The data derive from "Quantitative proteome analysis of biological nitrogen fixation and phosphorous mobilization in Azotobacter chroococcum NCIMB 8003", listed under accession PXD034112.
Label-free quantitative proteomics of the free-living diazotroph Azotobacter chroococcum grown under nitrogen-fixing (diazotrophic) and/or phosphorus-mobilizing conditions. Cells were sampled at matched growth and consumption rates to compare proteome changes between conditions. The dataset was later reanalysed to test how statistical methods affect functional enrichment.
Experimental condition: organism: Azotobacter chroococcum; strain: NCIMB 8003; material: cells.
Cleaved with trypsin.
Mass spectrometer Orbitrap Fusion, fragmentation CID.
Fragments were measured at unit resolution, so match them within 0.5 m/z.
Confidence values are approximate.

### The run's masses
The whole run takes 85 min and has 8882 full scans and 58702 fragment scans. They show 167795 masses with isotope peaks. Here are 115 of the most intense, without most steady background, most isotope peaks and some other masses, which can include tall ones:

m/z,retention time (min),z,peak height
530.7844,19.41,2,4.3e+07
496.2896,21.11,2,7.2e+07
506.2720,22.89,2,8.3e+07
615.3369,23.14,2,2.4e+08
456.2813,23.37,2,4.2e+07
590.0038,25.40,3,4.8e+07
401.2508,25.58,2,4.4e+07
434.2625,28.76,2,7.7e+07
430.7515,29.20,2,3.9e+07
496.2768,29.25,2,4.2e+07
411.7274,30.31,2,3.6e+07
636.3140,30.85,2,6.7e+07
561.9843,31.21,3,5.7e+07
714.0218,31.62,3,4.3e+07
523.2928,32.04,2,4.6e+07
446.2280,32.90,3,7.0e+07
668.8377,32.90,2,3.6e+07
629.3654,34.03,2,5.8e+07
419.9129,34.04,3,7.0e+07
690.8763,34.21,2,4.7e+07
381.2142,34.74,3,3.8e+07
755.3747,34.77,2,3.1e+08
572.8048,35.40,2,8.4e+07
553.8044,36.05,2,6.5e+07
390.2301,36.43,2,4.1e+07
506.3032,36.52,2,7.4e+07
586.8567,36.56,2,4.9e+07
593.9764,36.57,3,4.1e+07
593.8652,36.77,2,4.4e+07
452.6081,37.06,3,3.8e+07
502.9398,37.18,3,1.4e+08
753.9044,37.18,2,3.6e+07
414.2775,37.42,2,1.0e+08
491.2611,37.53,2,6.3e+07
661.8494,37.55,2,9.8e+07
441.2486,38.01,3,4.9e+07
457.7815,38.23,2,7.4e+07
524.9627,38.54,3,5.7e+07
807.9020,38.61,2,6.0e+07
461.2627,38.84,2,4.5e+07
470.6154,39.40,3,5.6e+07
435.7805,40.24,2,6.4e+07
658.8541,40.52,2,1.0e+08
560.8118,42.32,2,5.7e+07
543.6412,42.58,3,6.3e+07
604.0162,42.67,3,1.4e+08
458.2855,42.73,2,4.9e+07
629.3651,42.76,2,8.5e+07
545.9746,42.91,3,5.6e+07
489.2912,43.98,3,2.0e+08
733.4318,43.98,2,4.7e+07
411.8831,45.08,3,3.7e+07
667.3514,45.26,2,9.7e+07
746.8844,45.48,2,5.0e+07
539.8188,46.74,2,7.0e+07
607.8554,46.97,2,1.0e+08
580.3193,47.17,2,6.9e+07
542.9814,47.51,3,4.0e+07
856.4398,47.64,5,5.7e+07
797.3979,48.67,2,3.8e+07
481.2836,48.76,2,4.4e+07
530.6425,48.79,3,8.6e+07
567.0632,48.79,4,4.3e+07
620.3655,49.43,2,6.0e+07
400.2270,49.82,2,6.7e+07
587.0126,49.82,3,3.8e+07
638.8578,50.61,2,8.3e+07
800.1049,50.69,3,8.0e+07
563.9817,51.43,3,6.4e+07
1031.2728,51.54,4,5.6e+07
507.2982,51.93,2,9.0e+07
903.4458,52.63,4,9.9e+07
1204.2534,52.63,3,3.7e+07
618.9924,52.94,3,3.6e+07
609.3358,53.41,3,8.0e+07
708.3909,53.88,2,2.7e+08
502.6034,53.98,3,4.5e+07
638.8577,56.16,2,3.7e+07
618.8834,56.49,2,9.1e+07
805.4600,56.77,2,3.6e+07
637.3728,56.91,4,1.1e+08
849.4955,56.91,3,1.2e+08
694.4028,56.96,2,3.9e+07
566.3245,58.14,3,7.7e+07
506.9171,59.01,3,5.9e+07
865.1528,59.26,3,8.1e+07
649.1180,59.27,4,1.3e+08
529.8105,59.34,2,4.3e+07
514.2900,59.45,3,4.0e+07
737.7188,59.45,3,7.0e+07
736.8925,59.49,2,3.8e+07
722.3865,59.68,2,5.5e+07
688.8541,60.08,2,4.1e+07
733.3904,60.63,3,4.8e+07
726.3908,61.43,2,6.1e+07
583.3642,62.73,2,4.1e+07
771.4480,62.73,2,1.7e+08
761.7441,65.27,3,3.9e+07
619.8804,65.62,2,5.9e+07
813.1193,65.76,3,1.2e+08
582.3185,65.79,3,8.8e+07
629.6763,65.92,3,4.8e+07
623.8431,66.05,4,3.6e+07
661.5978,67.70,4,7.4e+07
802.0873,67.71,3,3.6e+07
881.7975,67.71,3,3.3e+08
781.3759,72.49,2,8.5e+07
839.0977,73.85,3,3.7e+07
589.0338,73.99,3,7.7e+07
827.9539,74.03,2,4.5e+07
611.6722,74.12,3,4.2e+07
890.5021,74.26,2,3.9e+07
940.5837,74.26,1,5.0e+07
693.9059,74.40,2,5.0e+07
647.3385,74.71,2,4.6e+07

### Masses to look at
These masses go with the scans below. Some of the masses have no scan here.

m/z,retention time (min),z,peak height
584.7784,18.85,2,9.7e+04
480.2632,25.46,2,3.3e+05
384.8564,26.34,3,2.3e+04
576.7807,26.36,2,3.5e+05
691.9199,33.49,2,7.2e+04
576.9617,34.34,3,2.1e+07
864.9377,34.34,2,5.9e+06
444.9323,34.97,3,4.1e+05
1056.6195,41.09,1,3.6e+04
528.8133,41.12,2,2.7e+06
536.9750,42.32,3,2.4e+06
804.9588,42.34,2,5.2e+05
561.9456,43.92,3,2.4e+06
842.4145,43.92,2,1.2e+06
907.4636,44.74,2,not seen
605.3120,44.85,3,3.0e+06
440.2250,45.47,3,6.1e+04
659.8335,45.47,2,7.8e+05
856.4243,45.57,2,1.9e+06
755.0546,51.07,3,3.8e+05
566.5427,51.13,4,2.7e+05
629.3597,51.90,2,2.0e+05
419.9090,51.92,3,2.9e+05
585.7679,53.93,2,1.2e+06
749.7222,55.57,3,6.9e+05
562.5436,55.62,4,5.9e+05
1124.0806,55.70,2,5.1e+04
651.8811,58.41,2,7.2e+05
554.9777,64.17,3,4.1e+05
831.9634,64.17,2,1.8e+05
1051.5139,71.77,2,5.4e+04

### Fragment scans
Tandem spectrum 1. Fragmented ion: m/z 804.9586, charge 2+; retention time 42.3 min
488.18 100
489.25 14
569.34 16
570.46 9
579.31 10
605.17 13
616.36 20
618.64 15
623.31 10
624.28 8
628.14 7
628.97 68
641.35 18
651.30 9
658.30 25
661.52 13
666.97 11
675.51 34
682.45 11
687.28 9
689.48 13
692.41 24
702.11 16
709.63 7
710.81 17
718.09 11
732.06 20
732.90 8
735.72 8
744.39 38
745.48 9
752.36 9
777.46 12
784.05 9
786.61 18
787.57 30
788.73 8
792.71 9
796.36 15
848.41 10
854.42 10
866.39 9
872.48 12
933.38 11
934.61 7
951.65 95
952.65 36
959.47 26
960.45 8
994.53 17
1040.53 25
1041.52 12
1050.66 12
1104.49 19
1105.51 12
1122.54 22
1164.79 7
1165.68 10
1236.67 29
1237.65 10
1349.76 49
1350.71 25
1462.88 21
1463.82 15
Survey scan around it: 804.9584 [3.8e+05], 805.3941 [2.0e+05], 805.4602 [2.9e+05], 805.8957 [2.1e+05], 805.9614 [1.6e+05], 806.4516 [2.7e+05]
Peak annotations: {"y5 or b10(2+)": 569.34, "b6-NH3": 641.35, "b6": 658.30, "b12(2+)": 675.51, "b13(2+)": 732.06, "y8": 951.65, "y8 iso1": 952.65, "b9": 1040.53, "b9 iso1": 1041.52, "y9": 1050.66, "y10": 1164.79, "b11": 1236.67, "b11 iso1": 1237.65, "b12": 1349.76, "b12 iso1": 1350.71, "b13": 1462.88, "b13 iso1": 1463.82}
Peptide candidates:
1. GMQQNVPREPVLIK | 99%

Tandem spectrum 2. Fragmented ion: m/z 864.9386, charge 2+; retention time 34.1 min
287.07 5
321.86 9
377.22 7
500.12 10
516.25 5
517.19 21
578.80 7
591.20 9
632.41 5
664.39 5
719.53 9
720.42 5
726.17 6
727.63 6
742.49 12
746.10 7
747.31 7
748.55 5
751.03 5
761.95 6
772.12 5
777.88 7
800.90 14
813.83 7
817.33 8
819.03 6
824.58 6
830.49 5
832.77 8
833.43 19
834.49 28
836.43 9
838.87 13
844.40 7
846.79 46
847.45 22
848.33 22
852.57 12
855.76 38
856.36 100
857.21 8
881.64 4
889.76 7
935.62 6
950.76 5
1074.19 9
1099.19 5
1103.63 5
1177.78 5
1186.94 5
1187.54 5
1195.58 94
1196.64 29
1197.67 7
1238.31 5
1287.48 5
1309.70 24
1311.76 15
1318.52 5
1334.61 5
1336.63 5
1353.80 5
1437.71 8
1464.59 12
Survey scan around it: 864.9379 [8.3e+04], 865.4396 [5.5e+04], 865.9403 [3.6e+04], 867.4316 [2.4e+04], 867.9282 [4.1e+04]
Peak annotations: {"y3": 377.22, "b4-H2O": 516.25, "b4-NH3": 517.19, "y5": 591.20, "y12(2+)": 719.53, "y13(2+)": 800.90, "y7-NH3": 817.33, "y7": 834.49, "precursor-H2O(2+)": 856.36, "y8": 935.62, "y10": 1195.58, "y10 iso1": 1196.64, "y11": 1309.70, "b11-H2O": 1334.61, "y12": 1437.71, "b12-NH3": 1464.59}
Peptide candidates:
1. QYKNPYTNETIETK | 99%

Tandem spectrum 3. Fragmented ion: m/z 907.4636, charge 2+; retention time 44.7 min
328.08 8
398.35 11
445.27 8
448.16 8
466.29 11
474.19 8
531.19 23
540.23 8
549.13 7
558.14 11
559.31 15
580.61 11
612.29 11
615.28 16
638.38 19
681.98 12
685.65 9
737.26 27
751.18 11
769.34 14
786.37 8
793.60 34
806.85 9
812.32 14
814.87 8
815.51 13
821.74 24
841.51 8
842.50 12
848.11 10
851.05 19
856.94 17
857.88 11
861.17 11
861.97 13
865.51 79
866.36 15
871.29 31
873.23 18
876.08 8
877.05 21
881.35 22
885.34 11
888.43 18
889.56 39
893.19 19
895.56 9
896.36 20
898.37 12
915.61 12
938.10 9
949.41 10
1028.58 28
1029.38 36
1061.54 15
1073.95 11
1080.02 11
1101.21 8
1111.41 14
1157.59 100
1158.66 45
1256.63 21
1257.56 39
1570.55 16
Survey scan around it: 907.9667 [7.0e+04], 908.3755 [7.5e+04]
Peak annotations: {"b4": 445.27, "b5-H2O": 540.23, "y5": 638.38, "y12(2+)": 685.65, "b7": 786.37, "y14(2+)": 793.60, "y8": 865.51, "y8 iso1": 866.36, "precursor-H2O(2+)": 898.37, "b8": 949.41, "y9": 1028.58, "y10": 1157.59, "y10 iso1": 1158.66, "y11": 1256.63}
Peptide candidates:
1. VETDLVEYGAVEQHPK | 99%

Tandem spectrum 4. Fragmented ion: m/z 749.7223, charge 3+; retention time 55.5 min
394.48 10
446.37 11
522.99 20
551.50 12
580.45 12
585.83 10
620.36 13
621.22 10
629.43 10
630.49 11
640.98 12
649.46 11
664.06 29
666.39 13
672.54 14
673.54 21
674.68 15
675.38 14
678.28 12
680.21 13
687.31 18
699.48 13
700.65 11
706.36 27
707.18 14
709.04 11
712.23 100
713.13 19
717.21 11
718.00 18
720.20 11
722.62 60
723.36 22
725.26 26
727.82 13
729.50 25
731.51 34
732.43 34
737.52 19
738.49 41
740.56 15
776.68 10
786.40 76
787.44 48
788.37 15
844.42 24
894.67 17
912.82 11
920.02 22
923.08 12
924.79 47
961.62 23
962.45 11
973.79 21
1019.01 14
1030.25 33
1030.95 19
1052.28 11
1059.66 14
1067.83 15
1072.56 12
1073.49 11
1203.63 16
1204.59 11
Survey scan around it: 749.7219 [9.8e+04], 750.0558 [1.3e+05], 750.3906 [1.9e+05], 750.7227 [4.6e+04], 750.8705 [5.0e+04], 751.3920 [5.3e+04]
Peak annotations: {"y3": 446.37, "b9(2+)": 522.99, "b10(2+)": 551.50, "y19(3+)": 712.23, "b14-H2O(2+)": 722.62, "b14(2+)": 731.51, "y6": 786.40, "y6 iso1": 787.44, "y17(2+)": 961.62, "y18(2+)": 1019.01, "y9": 1059.66, "y19(2+)": 1067.83, "y11": 1203.63, "y11 iso1": 1204.59}
Peptide candidates:
1. IPDTHLVMHGSSSVPQDWLK | 90%

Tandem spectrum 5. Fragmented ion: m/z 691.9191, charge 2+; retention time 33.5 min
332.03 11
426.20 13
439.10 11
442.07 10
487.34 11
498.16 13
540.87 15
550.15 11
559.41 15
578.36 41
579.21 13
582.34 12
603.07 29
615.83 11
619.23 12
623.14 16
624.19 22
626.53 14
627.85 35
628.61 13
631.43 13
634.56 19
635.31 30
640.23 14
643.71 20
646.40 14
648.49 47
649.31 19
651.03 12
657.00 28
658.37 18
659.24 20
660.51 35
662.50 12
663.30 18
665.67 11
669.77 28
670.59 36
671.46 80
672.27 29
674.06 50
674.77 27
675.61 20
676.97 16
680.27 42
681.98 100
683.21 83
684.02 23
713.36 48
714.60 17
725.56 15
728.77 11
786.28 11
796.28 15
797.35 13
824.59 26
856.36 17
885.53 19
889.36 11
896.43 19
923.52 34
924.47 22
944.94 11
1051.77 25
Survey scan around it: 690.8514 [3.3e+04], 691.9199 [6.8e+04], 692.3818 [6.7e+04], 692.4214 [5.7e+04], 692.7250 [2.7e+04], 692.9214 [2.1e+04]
Peak annotations: {"y5": 559.41, "y11(2+)": 635.31, "y6": 658.37, "b6": 725.56, "b7": 824.59, "y8": 885.53, "b8": 923.52, "b8 iso1": 924.47, "b9": 1051.77}
Peptide candidates:
1. LIRDVQVVQNAK | 99%

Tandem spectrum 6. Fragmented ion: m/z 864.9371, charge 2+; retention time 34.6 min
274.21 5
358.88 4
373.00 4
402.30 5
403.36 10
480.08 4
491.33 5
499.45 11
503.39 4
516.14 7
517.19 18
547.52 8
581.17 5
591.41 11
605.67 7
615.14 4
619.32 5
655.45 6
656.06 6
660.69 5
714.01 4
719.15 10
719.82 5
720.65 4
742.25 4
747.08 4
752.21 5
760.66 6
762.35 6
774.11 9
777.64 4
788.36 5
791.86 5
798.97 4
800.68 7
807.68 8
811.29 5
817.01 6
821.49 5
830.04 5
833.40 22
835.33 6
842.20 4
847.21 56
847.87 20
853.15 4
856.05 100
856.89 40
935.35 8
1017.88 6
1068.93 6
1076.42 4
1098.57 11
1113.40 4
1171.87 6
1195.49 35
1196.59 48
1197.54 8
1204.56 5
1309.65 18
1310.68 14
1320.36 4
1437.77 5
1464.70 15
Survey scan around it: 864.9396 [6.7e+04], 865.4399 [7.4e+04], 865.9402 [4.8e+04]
Same precursor as scan 2. The peaks in common include scan 2's y5, y8, y10, y11, y12 and y12(2+).
Peak annotations: {"b2-H2O": 274.21, "b3-H2O": 402.30, "b3-NH3": 403.36, "b4-H2O": 516.14, "b4-NH3": 517.19, "y5": 591.41, "y11(2+)": 655.45, "y12(2+)": 719.15, "precursor-H2O(2+)": 856.05, "y8": 935.35, "y9": 1098.57, "y10": 1195.49, "y11": 1309.65, "y11 iso1": 1310.68, "y12": 1437.77, "b12-NH3": 1464.70}
Peptide candidates:
1. QYKNPYTNETIETK | 99%

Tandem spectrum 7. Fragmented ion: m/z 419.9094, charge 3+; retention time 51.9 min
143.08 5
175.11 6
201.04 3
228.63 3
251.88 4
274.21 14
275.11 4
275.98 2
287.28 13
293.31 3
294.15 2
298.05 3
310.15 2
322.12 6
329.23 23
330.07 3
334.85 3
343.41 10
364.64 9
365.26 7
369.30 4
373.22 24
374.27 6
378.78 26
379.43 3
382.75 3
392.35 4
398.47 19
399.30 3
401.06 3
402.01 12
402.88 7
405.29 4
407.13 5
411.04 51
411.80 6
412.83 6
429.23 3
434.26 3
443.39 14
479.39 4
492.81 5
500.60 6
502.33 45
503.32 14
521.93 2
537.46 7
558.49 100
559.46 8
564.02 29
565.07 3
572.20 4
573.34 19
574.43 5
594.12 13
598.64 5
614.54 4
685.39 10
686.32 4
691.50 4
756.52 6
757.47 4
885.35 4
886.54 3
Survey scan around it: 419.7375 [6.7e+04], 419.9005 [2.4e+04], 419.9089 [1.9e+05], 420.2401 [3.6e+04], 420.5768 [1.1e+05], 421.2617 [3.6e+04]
Peak annotations: {"b2": 143.08, "y1": 175.11, "y2": 274.21, "y5(2+)": 287.28, "b6(2+)": 343.41, "y3": 373.22, "y3 iso1": 374.27, "b7(2+)": 378.78, "b8(2+)": 443.39, "y4": 502.33, "y4 iso1": 503.32, "y9(2+)": 558.49, "b5": 572.20, "y5": 573.34, "y5 iso1": 574.43, "y10(2+)": 594.12, "b6": 685.39, "b6 iso1": 686.32, "b7": 756.52, "b7 iso1": 757.47}
Peptide candidates:
1. AADKWLAEVVR | 99%

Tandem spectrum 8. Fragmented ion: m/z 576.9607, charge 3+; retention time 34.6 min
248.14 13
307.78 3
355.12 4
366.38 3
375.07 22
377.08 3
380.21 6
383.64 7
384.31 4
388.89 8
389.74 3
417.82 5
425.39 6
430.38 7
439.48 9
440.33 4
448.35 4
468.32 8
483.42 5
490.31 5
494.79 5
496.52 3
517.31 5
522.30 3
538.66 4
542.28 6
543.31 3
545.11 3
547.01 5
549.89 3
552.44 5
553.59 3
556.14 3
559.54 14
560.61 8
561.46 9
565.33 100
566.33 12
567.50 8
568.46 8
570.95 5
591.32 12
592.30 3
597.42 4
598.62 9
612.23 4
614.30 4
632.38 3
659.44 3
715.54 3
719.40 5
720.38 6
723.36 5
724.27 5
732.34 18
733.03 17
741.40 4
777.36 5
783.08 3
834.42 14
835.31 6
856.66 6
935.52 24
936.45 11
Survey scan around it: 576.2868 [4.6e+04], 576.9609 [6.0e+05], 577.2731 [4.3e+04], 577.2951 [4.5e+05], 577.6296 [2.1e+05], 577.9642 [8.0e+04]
The same neutral mass as scan 6, at another charge and at about the same time. Shared peaks include scan 6's y5, y8 and y12(2+).
Peak annotations: {"y2": 248.14, "y7(2+)": 417.82, "b7-H2O(2+)": 439.48, "b7(2+)": 448.35, "y8(2+)": 468.32, "y4": 490.31, "y9(2+)": 549.89, "y5": 591.32, "y5 iso1": 592.30, "y10(2+)": 598.62, "b5-NH3": 614.30, "y12(2+)": 719.40, "y6": 720.38, "b12-H2O(2+)": 732.34, "b12(2+)": 741.40, "b6-NH3": 777.36, "y7": 834.42, "y7 iso1": 835.31, "y8": 935.52, "y8 iso1": 936.45}
Peptide candidates:
1. QYKNPYTNETIETK | 99%

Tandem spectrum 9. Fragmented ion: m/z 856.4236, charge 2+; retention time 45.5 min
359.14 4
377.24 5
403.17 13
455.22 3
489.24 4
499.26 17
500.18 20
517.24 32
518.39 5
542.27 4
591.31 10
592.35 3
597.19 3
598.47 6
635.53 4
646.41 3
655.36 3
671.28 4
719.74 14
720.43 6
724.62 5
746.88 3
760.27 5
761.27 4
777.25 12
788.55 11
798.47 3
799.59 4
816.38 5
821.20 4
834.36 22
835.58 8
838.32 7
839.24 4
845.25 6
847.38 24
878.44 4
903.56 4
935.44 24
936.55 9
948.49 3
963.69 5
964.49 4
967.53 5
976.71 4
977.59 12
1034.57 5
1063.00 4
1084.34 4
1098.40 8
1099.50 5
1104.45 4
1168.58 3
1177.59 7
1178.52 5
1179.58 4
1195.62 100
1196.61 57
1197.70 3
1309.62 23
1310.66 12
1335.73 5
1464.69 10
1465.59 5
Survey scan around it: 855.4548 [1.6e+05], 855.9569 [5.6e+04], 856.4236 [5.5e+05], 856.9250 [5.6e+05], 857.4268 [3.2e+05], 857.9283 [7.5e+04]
Relative to scan 6, this peptide measures about 17.03 Da lighter. Shared peaks include that scan's y5, y8, y10, y11 and y11(2+).
Peak annotations: {"y3-H2O": 359.14, "y3": 377.24, "b3": 403.17, "a4": 489.24, "b4-H2O": 499.26, "b4-NH3": 500.18, "b4": 517.24, "b4 iso1": 518.39, "y5": 591.31, "y5 iso1": 592.35, "b5-NH3": 597.19, "y10(2+)": 598.47, "y11(2+)": 655.36, "y12(2+)": 719.74, "y6": 720.43, "b6-NH3": 760.27, "b6": 777.25, "y7-H2O": 816.38, "y7": 834.36, "precursor-H2O(2+)": 847.38, "b7": 878.44, "y8": 935.44, "y8 iso1": 936.55, "b9-NH3": 1104.45, "y10-H2O": 1177.59, "y10": 1195.62, "y10 iso1": 1196.61, "y11": 1309.62, "y11 iso1": 1310.66, "b11": 1335.73, "b12": 1464.69, "b12 iso1": 1465.59}
Peptide candidates:
1. (-17.03)-QYKNPYTNETIETK | 99%

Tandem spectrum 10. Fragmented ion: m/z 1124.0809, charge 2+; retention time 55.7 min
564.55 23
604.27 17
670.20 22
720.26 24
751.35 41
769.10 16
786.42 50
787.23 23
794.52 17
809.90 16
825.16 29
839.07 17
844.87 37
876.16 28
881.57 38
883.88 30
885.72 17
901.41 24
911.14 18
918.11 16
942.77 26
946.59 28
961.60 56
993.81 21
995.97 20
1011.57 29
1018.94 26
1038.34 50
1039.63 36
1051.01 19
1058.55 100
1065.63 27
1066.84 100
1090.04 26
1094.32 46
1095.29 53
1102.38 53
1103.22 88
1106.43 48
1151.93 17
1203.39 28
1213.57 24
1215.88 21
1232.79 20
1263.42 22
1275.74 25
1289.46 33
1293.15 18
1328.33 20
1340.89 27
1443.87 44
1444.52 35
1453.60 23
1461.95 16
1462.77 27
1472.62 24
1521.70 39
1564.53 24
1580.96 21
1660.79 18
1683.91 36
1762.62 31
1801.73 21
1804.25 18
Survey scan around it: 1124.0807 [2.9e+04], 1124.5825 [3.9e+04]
The same neutral mass as scan 4, at another charge and at about the same time. Recurring here: scan 4's y6, y11, y17(2+) and y18(2+).
Peak annotations: {"y6": 786.42, "y6 iso1": 787.23, "y7": 885.72, "y16(2+)": 911.14, "y17(2+)": 961.60, "y18(2+)": 1018.94, "y11": 1203.39, "b12": 1275.74, "y12": 1340.89, "y13-H2O": 1453.60, "b14": 1461.95, "y15": 1683.91, "b17": 1801.73}
Peptide candidates:
1. IPDTHLVMHGSSSVPQDWLK | 99%

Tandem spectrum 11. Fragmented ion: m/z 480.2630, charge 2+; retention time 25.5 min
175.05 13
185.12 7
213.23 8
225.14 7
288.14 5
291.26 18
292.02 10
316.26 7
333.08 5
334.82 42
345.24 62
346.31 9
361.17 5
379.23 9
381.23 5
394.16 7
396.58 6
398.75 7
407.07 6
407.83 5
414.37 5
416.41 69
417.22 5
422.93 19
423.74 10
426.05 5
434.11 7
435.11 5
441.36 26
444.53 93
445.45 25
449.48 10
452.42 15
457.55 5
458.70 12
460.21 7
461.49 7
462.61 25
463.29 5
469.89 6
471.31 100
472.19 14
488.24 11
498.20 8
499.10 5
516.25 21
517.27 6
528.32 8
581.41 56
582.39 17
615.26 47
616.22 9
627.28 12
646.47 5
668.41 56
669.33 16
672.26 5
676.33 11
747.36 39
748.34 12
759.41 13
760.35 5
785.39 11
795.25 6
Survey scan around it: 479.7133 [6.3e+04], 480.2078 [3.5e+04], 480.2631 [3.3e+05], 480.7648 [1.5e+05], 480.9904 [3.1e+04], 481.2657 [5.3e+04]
Peak annotations: {"y1": 175.05, "y2": 288.14, "y5(2+)": 291.26, "y6(2+)": 334.82, "y3": 345.24, "b4-H2O": 361.17, "b4": 379.23, "y7(2+)": 416.41, "y4 or y8(2+)": 444.53, "precursor-H2O(2+)": 471.31, "a5": 488.24, "b5-H2O": 498.20, "b5": 516.25, "b5 iso1": 517.27, "y5": 581.41, "y5 iso1": 582.39, "b6": 615.26, "b6 iso1": 616.22, "y6": 668.41, "y6 iso1": 669.33, "b7": 672.26, "b8": 785.39}
Peptide candidates:
1. AGYSHVGLR | 99%

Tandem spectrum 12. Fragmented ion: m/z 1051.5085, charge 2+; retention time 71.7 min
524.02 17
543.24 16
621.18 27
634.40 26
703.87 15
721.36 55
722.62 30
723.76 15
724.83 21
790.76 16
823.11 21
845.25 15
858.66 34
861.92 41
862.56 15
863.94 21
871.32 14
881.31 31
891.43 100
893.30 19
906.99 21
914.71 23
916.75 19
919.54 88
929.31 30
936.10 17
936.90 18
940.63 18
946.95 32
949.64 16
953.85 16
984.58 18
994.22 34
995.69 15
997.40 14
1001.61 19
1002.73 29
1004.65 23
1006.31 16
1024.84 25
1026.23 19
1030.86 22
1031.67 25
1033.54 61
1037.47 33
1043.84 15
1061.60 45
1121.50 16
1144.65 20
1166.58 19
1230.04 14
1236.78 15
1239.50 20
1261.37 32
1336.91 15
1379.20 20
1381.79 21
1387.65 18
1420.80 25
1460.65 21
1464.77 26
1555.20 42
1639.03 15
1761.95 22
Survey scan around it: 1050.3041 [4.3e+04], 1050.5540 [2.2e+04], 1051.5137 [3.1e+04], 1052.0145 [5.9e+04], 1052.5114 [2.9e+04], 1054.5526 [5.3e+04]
Peak annotations: no ion series assigned
Peptide candidates: not identified

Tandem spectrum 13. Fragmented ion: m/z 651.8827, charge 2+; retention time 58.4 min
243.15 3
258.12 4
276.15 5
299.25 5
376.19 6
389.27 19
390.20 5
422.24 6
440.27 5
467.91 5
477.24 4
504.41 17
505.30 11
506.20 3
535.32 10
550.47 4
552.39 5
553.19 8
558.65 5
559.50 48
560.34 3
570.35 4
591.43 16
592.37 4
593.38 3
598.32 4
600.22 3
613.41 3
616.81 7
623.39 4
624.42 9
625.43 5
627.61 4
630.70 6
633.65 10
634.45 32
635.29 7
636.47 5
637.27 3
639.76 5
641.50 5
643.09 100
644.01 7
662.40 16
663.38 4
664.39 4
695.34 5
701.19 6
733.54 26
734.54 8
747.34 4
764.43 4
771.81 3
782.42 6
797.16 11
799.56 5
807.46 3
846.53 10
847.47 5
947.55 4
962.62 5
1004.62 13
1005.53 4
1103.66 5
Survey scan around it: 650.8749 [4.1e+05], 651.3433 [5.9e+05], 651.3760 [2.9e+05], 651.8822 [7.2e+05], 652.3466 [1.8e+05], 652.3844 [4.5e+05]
Peak annotations: {"b3": 299.25, "y3-H2O": 389.27, "b5-NH3": 440.27, "y4": 504.41, "b6": 570.35, "y5": 591.43, "y5 iso1": 592.37, "a7": 613.41, "b7-H2O": 623.39, "b7-NH3": 624.42, "b7-NH3 iso1": 625.43, "b7": 641.50, "precursor-H2O(2+)": 643.09, "y6": 662.40, "y6 iso1": 663.38, "b8-NH3": 695.34, "y7": 733.54, "y7 iso1": 734.54, "b9-NH3": 782.42, "b9": 799.56, "y8": 846.53, "y8 iso1": 847.47, "y9": 947.55, "y10": 1004.62, "y10 iso1": 1005.53, "y11": 1103.66}
Peptide candidates:
1. QAVGTLAASPLFK | 99%

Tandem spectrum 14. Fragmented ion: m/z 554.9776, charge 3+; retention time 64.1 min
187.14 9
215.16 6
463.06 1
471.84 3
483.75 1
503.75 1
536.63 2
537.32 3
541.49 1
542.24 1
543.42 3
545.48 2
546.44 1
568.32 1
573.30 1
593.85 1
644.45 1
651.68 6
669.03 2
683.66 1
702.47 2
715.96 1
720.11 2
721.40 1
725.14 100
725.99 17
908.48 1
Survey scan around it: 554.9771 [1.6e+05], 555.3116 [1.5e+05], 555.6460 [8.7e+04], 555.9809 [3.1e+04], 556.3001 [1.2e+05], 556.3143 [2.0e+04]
Peak annotations: {"a2": 187.14, "b2": 215.16, "y9(2+)": 471.84, "y12(2+)": 651.68, "y13(2+)": 725.14}
Peptide candidates:
1. TLFDEDGKLAVDIVK | 90%

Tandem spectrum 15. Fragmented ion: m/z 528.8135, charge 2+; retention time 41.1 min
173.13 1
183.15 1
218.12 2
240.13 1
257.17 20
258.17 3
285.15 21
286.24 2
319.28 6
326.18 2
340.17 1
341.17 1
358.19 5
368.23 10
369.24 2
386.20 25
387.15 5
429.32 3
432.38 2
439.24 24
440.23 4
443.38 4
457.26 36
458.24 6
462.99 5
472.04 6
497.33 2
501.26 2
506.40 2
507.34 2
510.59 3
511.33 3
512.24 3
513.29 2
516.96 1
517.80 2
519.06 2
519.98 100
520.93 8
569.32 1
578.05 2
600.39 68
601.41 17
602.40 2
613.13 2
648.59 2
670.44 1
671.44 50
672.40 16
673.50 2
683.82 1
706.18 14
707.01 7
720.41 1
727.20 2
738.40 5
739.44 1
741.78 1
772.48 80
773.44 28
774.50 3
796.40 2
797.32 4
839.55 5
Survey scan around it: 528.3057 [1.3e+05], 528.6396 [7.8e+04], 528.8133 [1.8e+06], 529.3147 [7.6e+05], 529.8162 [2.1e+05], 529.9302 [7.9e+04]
Peak annotations: {"y2": 218.12, "a4": 257.17, "b4": 285.15, "y3": 319.28, "a5": 358.19, "b5-H2O": 368.23, "b5": 386.20, "b5 iso1": 387.15, "b6-H2O": 439.24, "b6-H2O iso1": 440.23, "y9(2+)": 443.38, "b6": 457.26, "b6 iso1": 458.24, "precursor-H2O(2+)": 519.98, "y6": 600.39, "y6 iso1": 601.41, "y7": 671.44, "y7 iso1": 672.40, "b9": 738.40, "b9 iso1": 739.44, "y8": 772.48, "y8 iso1": 773.44, "b10": 839.55}
Peptide candidates:
1. GGGLTAPALTAK | 99%

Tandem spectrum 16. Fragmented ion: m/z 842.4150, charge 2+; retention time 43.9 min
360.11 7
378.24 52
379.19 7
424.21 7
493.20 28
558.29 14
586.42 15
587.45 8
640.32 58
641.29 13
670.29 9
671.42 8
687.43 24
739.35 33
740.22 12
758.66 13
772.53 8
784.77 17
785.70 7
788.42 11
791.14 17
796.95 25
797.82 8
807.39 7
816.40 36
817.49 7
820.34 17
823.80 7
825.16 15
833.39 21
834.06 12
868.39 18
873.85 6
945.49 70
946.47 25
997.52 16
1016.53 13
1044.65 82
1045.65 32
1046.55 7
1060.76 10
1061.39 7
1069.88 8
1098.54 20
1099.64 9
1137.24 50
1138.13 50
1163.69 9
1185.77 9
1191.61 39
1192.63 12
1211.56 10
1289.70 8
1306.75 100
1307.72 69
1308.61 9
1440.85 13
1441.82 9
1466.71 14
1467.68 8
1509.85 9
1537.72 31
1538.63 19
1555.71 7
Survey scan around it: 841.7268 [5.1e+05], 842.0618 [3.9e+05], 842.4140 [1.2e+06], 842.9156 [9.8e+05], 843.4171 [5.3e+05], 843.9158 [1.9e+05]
Peak annotations: {"y3-H2O": 360.11, "y3": 378.24, "y3 iso1": 379.19, "y4": 493.20, "a5": 558.29, "b5": 586.42, "b5 iso1": 587.45, "y5": 640.32, "y5 iso1": 641.29, "b6-NH3 or y11(2+)": 670.29, "b6": 687.43, "y6": 739.35, "y6 iso1": 740.22, "a7": 788.42, "b7": 816.40, "b7 iso1": 817.49, "precursor-H2O(2+)": 833.39, "y7": 868.39, "b8": 945.49, "b8 iso1": 946.47, "y8": 997.52, "a9": 1016.53, "b9": 1044.65, "b9 iso1": 1045.65, "y9": 1098.54, "y9 iso1": 1099.64, "b10": 1191.61, "b10 iso1": 1192.63, "y10": 1211.56, "b11-NH3": 1289.70, "b11": 1306.75, "b11 iso1": 1307.72, "b12": 1466.71, "b12 iso1": 1467.68, "b13": 1537.72, "b13 iso1": 1538.63}
Peptide candidates:
1. SRTQLTEEVFDC(+57.02)AK | 99%

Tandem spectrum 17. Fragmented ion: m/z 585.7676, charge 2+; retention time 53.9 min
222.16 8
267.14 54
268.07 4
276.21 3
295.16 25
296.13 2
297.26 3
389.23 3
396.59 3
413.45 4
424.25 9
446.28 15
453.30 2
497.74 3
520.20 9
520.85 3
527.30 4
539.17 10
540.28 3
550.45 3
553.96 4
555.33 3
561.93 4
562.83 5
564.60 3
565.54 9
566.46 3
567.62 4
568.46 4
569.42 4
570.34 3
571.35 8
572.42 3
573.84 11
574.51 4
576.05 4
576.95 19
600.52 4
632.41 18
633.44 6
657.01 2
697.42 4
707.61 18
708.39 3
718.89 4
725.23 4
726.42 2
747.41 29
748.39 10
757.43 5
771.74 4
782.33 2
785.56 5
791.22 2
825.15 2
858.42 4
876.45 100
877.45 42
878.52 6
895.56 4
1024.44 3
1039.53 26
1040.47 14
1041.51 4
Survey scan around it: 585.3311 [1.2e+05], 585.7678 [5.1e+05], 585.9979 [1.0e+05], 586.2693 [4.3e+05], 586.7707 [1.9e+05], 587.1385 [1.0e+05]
Peak annotations: {"a2": 267.14, "y2": 276.21, "b2": 295.16, "y3": 389.23, "b3": 424.25, "y4": 446.28, "y8(2+)": 520.20, "b4": 539.17, "b4 iso1": 540.28, "precursor-H2O(2+)": 576.95, "y5": 632.41, "y5 iso1": 633.44, "b5": 725.23, "b5 iso1": 726.42, "y6": 747.41, "y6 iso1": 748.39, "b6": 782.33, "y7-H2O": 858.42, "y7": 876.45, "y7 iso1": 877.45, "b8": 1024.44, "y8": 1039.53, "y8 iso1": 1040.47}
Peptide candidates:
1. MYEDWGLEK | 99%

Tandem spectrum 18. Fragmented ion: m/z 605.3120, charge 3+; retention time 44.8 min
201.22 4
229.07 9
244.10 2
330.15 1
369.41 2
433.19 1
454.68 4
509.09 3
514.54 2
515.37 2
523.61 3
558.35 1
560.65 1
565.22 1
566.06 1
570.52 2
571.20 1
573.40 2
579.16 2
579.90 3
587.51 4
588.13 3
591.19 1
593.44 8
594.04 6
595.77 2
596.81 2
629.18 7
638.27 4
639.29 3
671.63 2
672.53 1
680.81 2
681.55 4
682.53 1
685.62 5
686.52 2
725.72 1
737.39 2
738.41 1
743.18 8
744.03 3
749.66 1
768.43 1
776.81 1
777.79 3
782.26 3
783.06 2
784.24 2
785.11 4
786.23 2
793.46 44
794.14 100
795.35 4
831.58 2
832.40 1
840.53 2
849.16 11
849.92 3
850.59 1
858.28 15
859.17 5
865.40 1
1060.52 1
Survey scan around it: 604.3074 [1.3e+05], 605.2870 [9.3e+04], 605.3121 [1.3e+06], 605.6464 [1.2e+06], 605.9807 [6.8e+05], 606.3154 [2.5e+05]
Same neutral mass as scan 3, at another charge and at about the same time. Recurring here: that scan's y5, y12(2+) and y14(2+).
Peak annotations: {"a2": 201.22, "b2": 229.07, "y4": 509.09, "y5": 638.27, "y12(2+)": 685.62, "y6": 737.39, "y6 iso1": 738.41, "y13(2+)": 743.18, "y14(2+)": 793.46, "y15-H2O(2+)": 849.16, "y15(2+)": 858.28}
Peptide candidates:
1. VETDLVEYGAVEQHPK | 99%

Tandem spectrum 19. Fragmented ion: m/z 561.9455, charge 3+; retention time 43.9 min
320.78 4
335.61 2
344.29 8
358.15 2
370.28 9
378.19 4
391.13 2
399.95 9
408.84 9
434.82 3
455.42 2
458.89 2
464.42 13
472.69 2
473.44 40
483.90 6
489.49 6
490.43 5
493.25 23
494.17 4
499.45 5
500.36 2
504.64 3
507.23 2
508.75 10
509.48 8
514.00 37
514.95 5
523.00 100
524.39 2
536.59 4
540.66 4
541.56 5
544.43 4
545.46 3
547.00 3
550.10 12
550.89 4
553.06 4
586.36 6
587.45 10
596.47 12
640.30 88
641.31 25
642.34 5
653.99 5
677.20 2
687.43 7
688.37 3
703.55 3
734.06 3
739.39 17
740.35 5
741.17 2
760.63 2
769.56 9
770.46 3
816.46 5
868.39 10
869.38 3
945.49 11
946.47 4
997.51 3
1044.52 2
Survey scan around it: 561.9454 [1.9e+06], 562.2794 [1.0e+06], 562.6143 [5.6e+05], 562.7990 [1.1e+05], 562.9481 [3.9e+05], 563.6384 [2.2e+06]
Same neutral mass as scan 16, at another charge and at about the same time. The peaks in common include that scan's b8, b9, y3, y4, y5, y6, y7 and y8.
Peak annotations: {"b6(2+)": 344.29, "y6(2+)": 370.28, "y3": 378.19, "b7-H2O(2+)": 399.95, "b7(2+)": 408.84, "y7(2+)": 434.82, "b8-H2O(2+)": 464.42, "b8(2+)": 473.44, "y4": 493.25, "y4 iso1": 494.17, "y8(2+)": 499.45, "b9-H2O(2+)": 514.00, "b9(2+)": 523.00, "y9(2+)": 550.10, "b5": 586.36, "b10-H2O(2+)": 587.45, "b10(2+)": 596.47, "y5": 640.30, "y5 iso1": 641.31, "b11(2+)": 653.99, "b6": 687.43, "b6 iso1": 688.37, "b12(2+)": 734.06, "y6": 739.39, "y6 iso1": 740.35, "b13(2+)": 769.56, "b7": 816.46, "y7": 868.39, "y7 iso1": 869.38, "b8": 945.49, "b8 iso1": 946.47, "y8": 997.51, "b9": 1044.52}
Peptide candidates:
1. SRTQLTEEVFDC(+57.02)AK | 99%

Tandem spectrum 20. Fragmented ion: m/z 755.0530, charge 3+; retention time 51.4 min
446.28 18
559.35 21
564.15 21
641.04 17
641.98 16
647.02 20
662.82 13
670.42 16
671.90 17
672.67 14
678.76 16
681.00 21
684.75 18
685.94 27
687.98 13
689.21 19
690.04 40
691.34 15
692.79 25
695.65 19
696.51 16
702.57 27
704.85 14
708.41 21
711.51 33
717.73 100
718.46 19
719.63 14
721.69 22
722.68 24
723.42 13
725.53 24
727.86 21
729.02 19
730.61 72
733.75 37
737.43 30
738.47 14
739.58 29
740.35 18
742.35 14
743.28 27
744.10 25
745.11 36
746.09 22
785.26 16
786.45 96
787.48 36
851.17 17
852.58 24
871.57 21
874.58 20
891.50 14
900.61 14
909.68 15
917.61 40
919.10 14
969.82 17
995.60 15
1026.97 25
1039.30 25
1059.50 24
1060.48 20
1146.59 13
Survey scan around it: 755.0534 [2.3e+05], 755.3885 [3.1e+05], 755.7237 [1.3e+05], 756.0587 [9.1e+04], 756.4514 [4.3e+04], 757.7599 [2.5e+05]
Against scan 10, the neutral mass is about 15.99 Da heavier. Shared peaks include that scan's y6. Shifted by that mass, divided by the ion's charge: scan 10's y16(2+) to 919.10, y17(2+) to 969.82, y18(2+) to 1026.97.
Peak annotations: {"y3": 446.28, "b10(2+)": 559.35, "b5": 564.15, "y5": 689.21, "b13(2+)": 690.04, "y19(3+)": 717.73, "b14-H2O(2+)": 730.61, "b14(2+)": 739.58, "y6": 786.45, "y6 iso1": 787.48, "b17(2+)": 909.68, "y16(2+)": 919.10, "y17(2+)": 969.82, "y18(2+)": 1026.97, "y9": 1059.50, "y10": 1146.59}
Peptide candidates:
1. IPDTHLVM(+15.99)HGSSSVPQDWLK | 99%

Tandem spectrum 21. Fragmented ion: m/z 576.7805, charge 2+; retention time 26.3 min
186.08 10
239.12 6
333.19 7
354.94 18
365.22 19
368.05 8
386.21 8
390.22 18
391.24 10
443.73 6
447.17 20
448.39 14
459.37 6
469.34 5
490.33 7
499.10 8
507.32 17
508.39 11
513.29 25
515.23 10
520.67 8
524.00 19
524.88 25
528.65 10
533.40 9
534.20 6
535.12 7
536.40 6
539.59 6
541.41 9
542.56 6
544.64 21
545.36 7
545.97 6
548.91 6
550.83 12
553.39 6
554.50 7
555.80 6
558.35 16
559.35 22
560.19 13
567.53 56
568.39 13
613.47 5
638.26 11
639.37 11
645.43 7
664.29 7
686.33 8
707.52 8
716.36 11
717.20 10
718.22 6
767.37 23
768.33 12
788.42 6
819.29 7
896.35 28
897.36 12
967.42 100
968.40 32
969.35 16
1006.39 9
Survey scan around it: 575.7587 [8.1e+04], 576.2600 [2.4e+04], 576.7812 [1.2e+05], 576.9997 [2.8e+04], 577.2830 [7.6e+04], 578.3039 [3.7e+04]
Peak annotations: {"b2": 186.08, "b3-H2O": 239.12, "y3": 365.22, "b4": 386.21, "y5-NH3": 490.33, "y5": 507.32, "b5": 515.23, "precursor-H2O(2+)": 567.53, "y6": 638.26, "y7": 767.37, "y7 iso1": 768.33, "b8": 788.42, "y8": 896.35, "y8 iso1": 897.36, "y9": 967.42, "y9 iso1": 968.40, "b10": 1006.39}
Peptide candidates:
1. GKAEEMAASMK | 99%

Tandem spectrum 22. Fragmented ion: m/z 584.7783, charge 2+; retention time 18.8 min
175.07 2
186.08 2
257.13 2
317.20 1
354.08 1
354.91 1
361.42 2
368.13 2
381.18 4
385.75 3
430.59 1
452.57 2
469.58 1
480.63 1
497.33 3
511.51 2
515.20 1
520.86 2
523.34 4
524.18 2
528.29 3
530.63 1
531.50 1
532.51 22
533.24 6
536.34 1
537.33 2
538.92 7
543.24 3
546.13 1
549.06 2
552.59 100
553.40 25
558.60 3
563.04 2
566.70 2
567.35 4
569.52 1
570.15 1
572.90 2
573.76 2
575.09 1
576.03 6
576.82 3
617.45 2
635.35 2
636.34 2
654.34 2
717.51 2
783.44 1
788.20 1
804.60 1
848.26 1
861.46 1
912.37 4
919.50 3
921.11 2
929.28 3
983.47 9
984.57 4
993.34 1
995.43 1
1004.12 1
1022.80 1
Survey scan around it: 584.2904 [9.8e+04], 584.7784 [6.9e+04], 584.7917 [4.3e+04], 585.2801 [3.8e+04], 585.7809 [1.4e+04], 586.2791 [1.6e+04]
Compared with scan 21, this peptide measures about 16.00 Da heavier. Moved by the same mass: scan 21's y3 to 381.18, y5 to 523.34, y6 to 654.34, y8 to 912.37, y9 to 983.47.
Peak annotations: {"y3": 381.18, "b5-H2O": 497.33, "y5": 523.34, "y5 iso1": 524.18, "precursor-H2O(2+)": 576.03, "y6": 654.34, "b7": 717.51, "y8": 912.37, "y9": 983.47, "y9 iso1": 984.57}
Peptide candidates:
1. GKAEEMAASM(+15.99)K | 90%

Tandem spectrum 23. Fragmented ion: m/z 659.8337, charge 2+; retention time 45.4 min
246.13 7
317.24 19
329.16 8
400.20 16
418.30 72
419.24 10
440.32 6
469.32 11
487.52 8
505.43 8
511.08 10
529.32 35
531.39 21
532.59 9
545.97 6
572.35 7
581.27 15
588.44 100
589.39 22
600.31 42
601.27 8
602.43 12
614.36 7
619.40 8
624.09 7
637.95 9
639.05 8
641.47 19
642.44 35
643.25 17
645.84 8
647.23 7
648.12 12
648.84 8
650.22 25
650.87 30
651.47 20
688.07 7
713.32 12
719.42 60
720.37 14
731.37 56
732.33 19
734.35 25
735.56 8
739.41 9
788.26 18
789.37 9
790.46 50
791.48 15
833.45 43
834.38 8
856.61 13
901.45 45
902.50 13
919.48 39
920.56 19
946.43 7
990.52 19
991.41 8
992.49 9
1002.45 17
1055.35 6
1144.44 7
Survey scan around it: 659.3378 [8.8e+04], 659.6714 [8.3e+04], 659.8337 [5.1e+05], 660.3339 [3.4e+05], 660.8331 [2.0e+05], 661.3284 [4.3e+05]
Peak annotations: {"y2": 246.13, "y3": 317.24, "b4": 329.16, "b5": 400.20, "y4": 418.30, "y4 iso1": 419.24, "b6": 529.32, "y5": 531.39, "a7": 572.35, "y6": 588.44, "y6 iso1": 589.39, "b7": 600.31, "b7 iso1": 601.27, "precursor-H2O(2+)": 650.87, "b8-H2O": 713.32, "y7": 719.42, "y7 iso1": 720.37, "b8": 731.37, "b8 iso1": 732.33, "b9": 788.26, "b9 iso1": 789.37, "y8": 790.46, "y8 iso1": 791.48, "b10": 901.45, "y9": 919.48, "y9 iso1": 920.56, "y10": 990.52, "y10 iso1": 991.41, "b11": 1002.45, "b13": 1144.44}
Peptide candidates:
1. AADAAEAMGITAAR | 99%

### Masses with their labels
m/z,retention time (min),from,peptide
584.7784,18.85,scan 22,GKAEEMAASM(+15.99)K
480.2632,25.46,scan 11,AGYSHVGLR
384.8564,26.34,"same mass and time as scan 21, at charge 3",GKAEEMAASMK
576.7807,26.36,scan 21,GKAEEMAASMK
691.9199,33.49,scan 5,LIRDVQVVQNAK
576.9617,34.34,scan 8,QYKNPYTNETIETK
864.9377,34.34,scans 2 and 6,QYKNPYTNETIETK
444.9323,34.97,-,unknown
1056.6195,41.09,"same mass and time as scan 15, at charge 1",GGGLTAPALTAK
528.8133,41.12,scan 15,GGGLTAPALTAK
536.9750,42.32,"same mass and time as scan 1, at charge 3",GMQQNVPREPVLIK
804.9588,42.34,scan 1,GMQQNVPREPVLIK
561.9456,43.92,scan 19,SRTQLTEEVFDC(+57.02)AK
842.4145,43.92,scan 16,SRTQLTEEVFDC(+57.02)AK
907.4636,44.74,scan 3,VETDLVEYGAVEQHPK
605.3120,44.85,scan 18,VETDLVEYGAVEQHPK
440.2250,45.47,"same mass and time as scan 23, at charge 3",AADAAEAMGITAAR
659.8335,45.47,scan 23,AADAAEAMGITAAR
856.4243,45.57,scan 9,(-17.03)-QYKNPYTNETIETK
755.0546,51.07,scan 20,IPDTHLVM(+15.99)HGSSSVPQDWLK
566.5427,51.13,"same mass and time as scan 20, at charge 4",IPDTHLVM(+15.99)HGSSSVPQDWLK
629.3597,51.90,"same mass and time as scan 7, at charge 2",AADKWLAEVVR
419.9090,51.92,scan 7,AADKWLAEVVR
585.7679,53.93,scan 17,MYEDWGLEK
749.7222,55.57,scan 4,IPDTHLVMHGSSSVPQDWLK
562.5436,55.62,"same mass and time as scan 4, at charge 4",IPDTHLVMHGSSSVPQDWLK
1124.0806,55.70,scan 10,IPDTHLVMHGSSSVPQDWLK
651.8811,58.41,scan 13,QAVGTLAASPLFK
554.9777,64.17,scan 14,TLFDEDGKLAVDIVK
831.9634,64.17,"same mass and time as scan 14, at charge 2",TLFDEDGKLAVDIVK
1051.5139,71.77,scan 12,unknown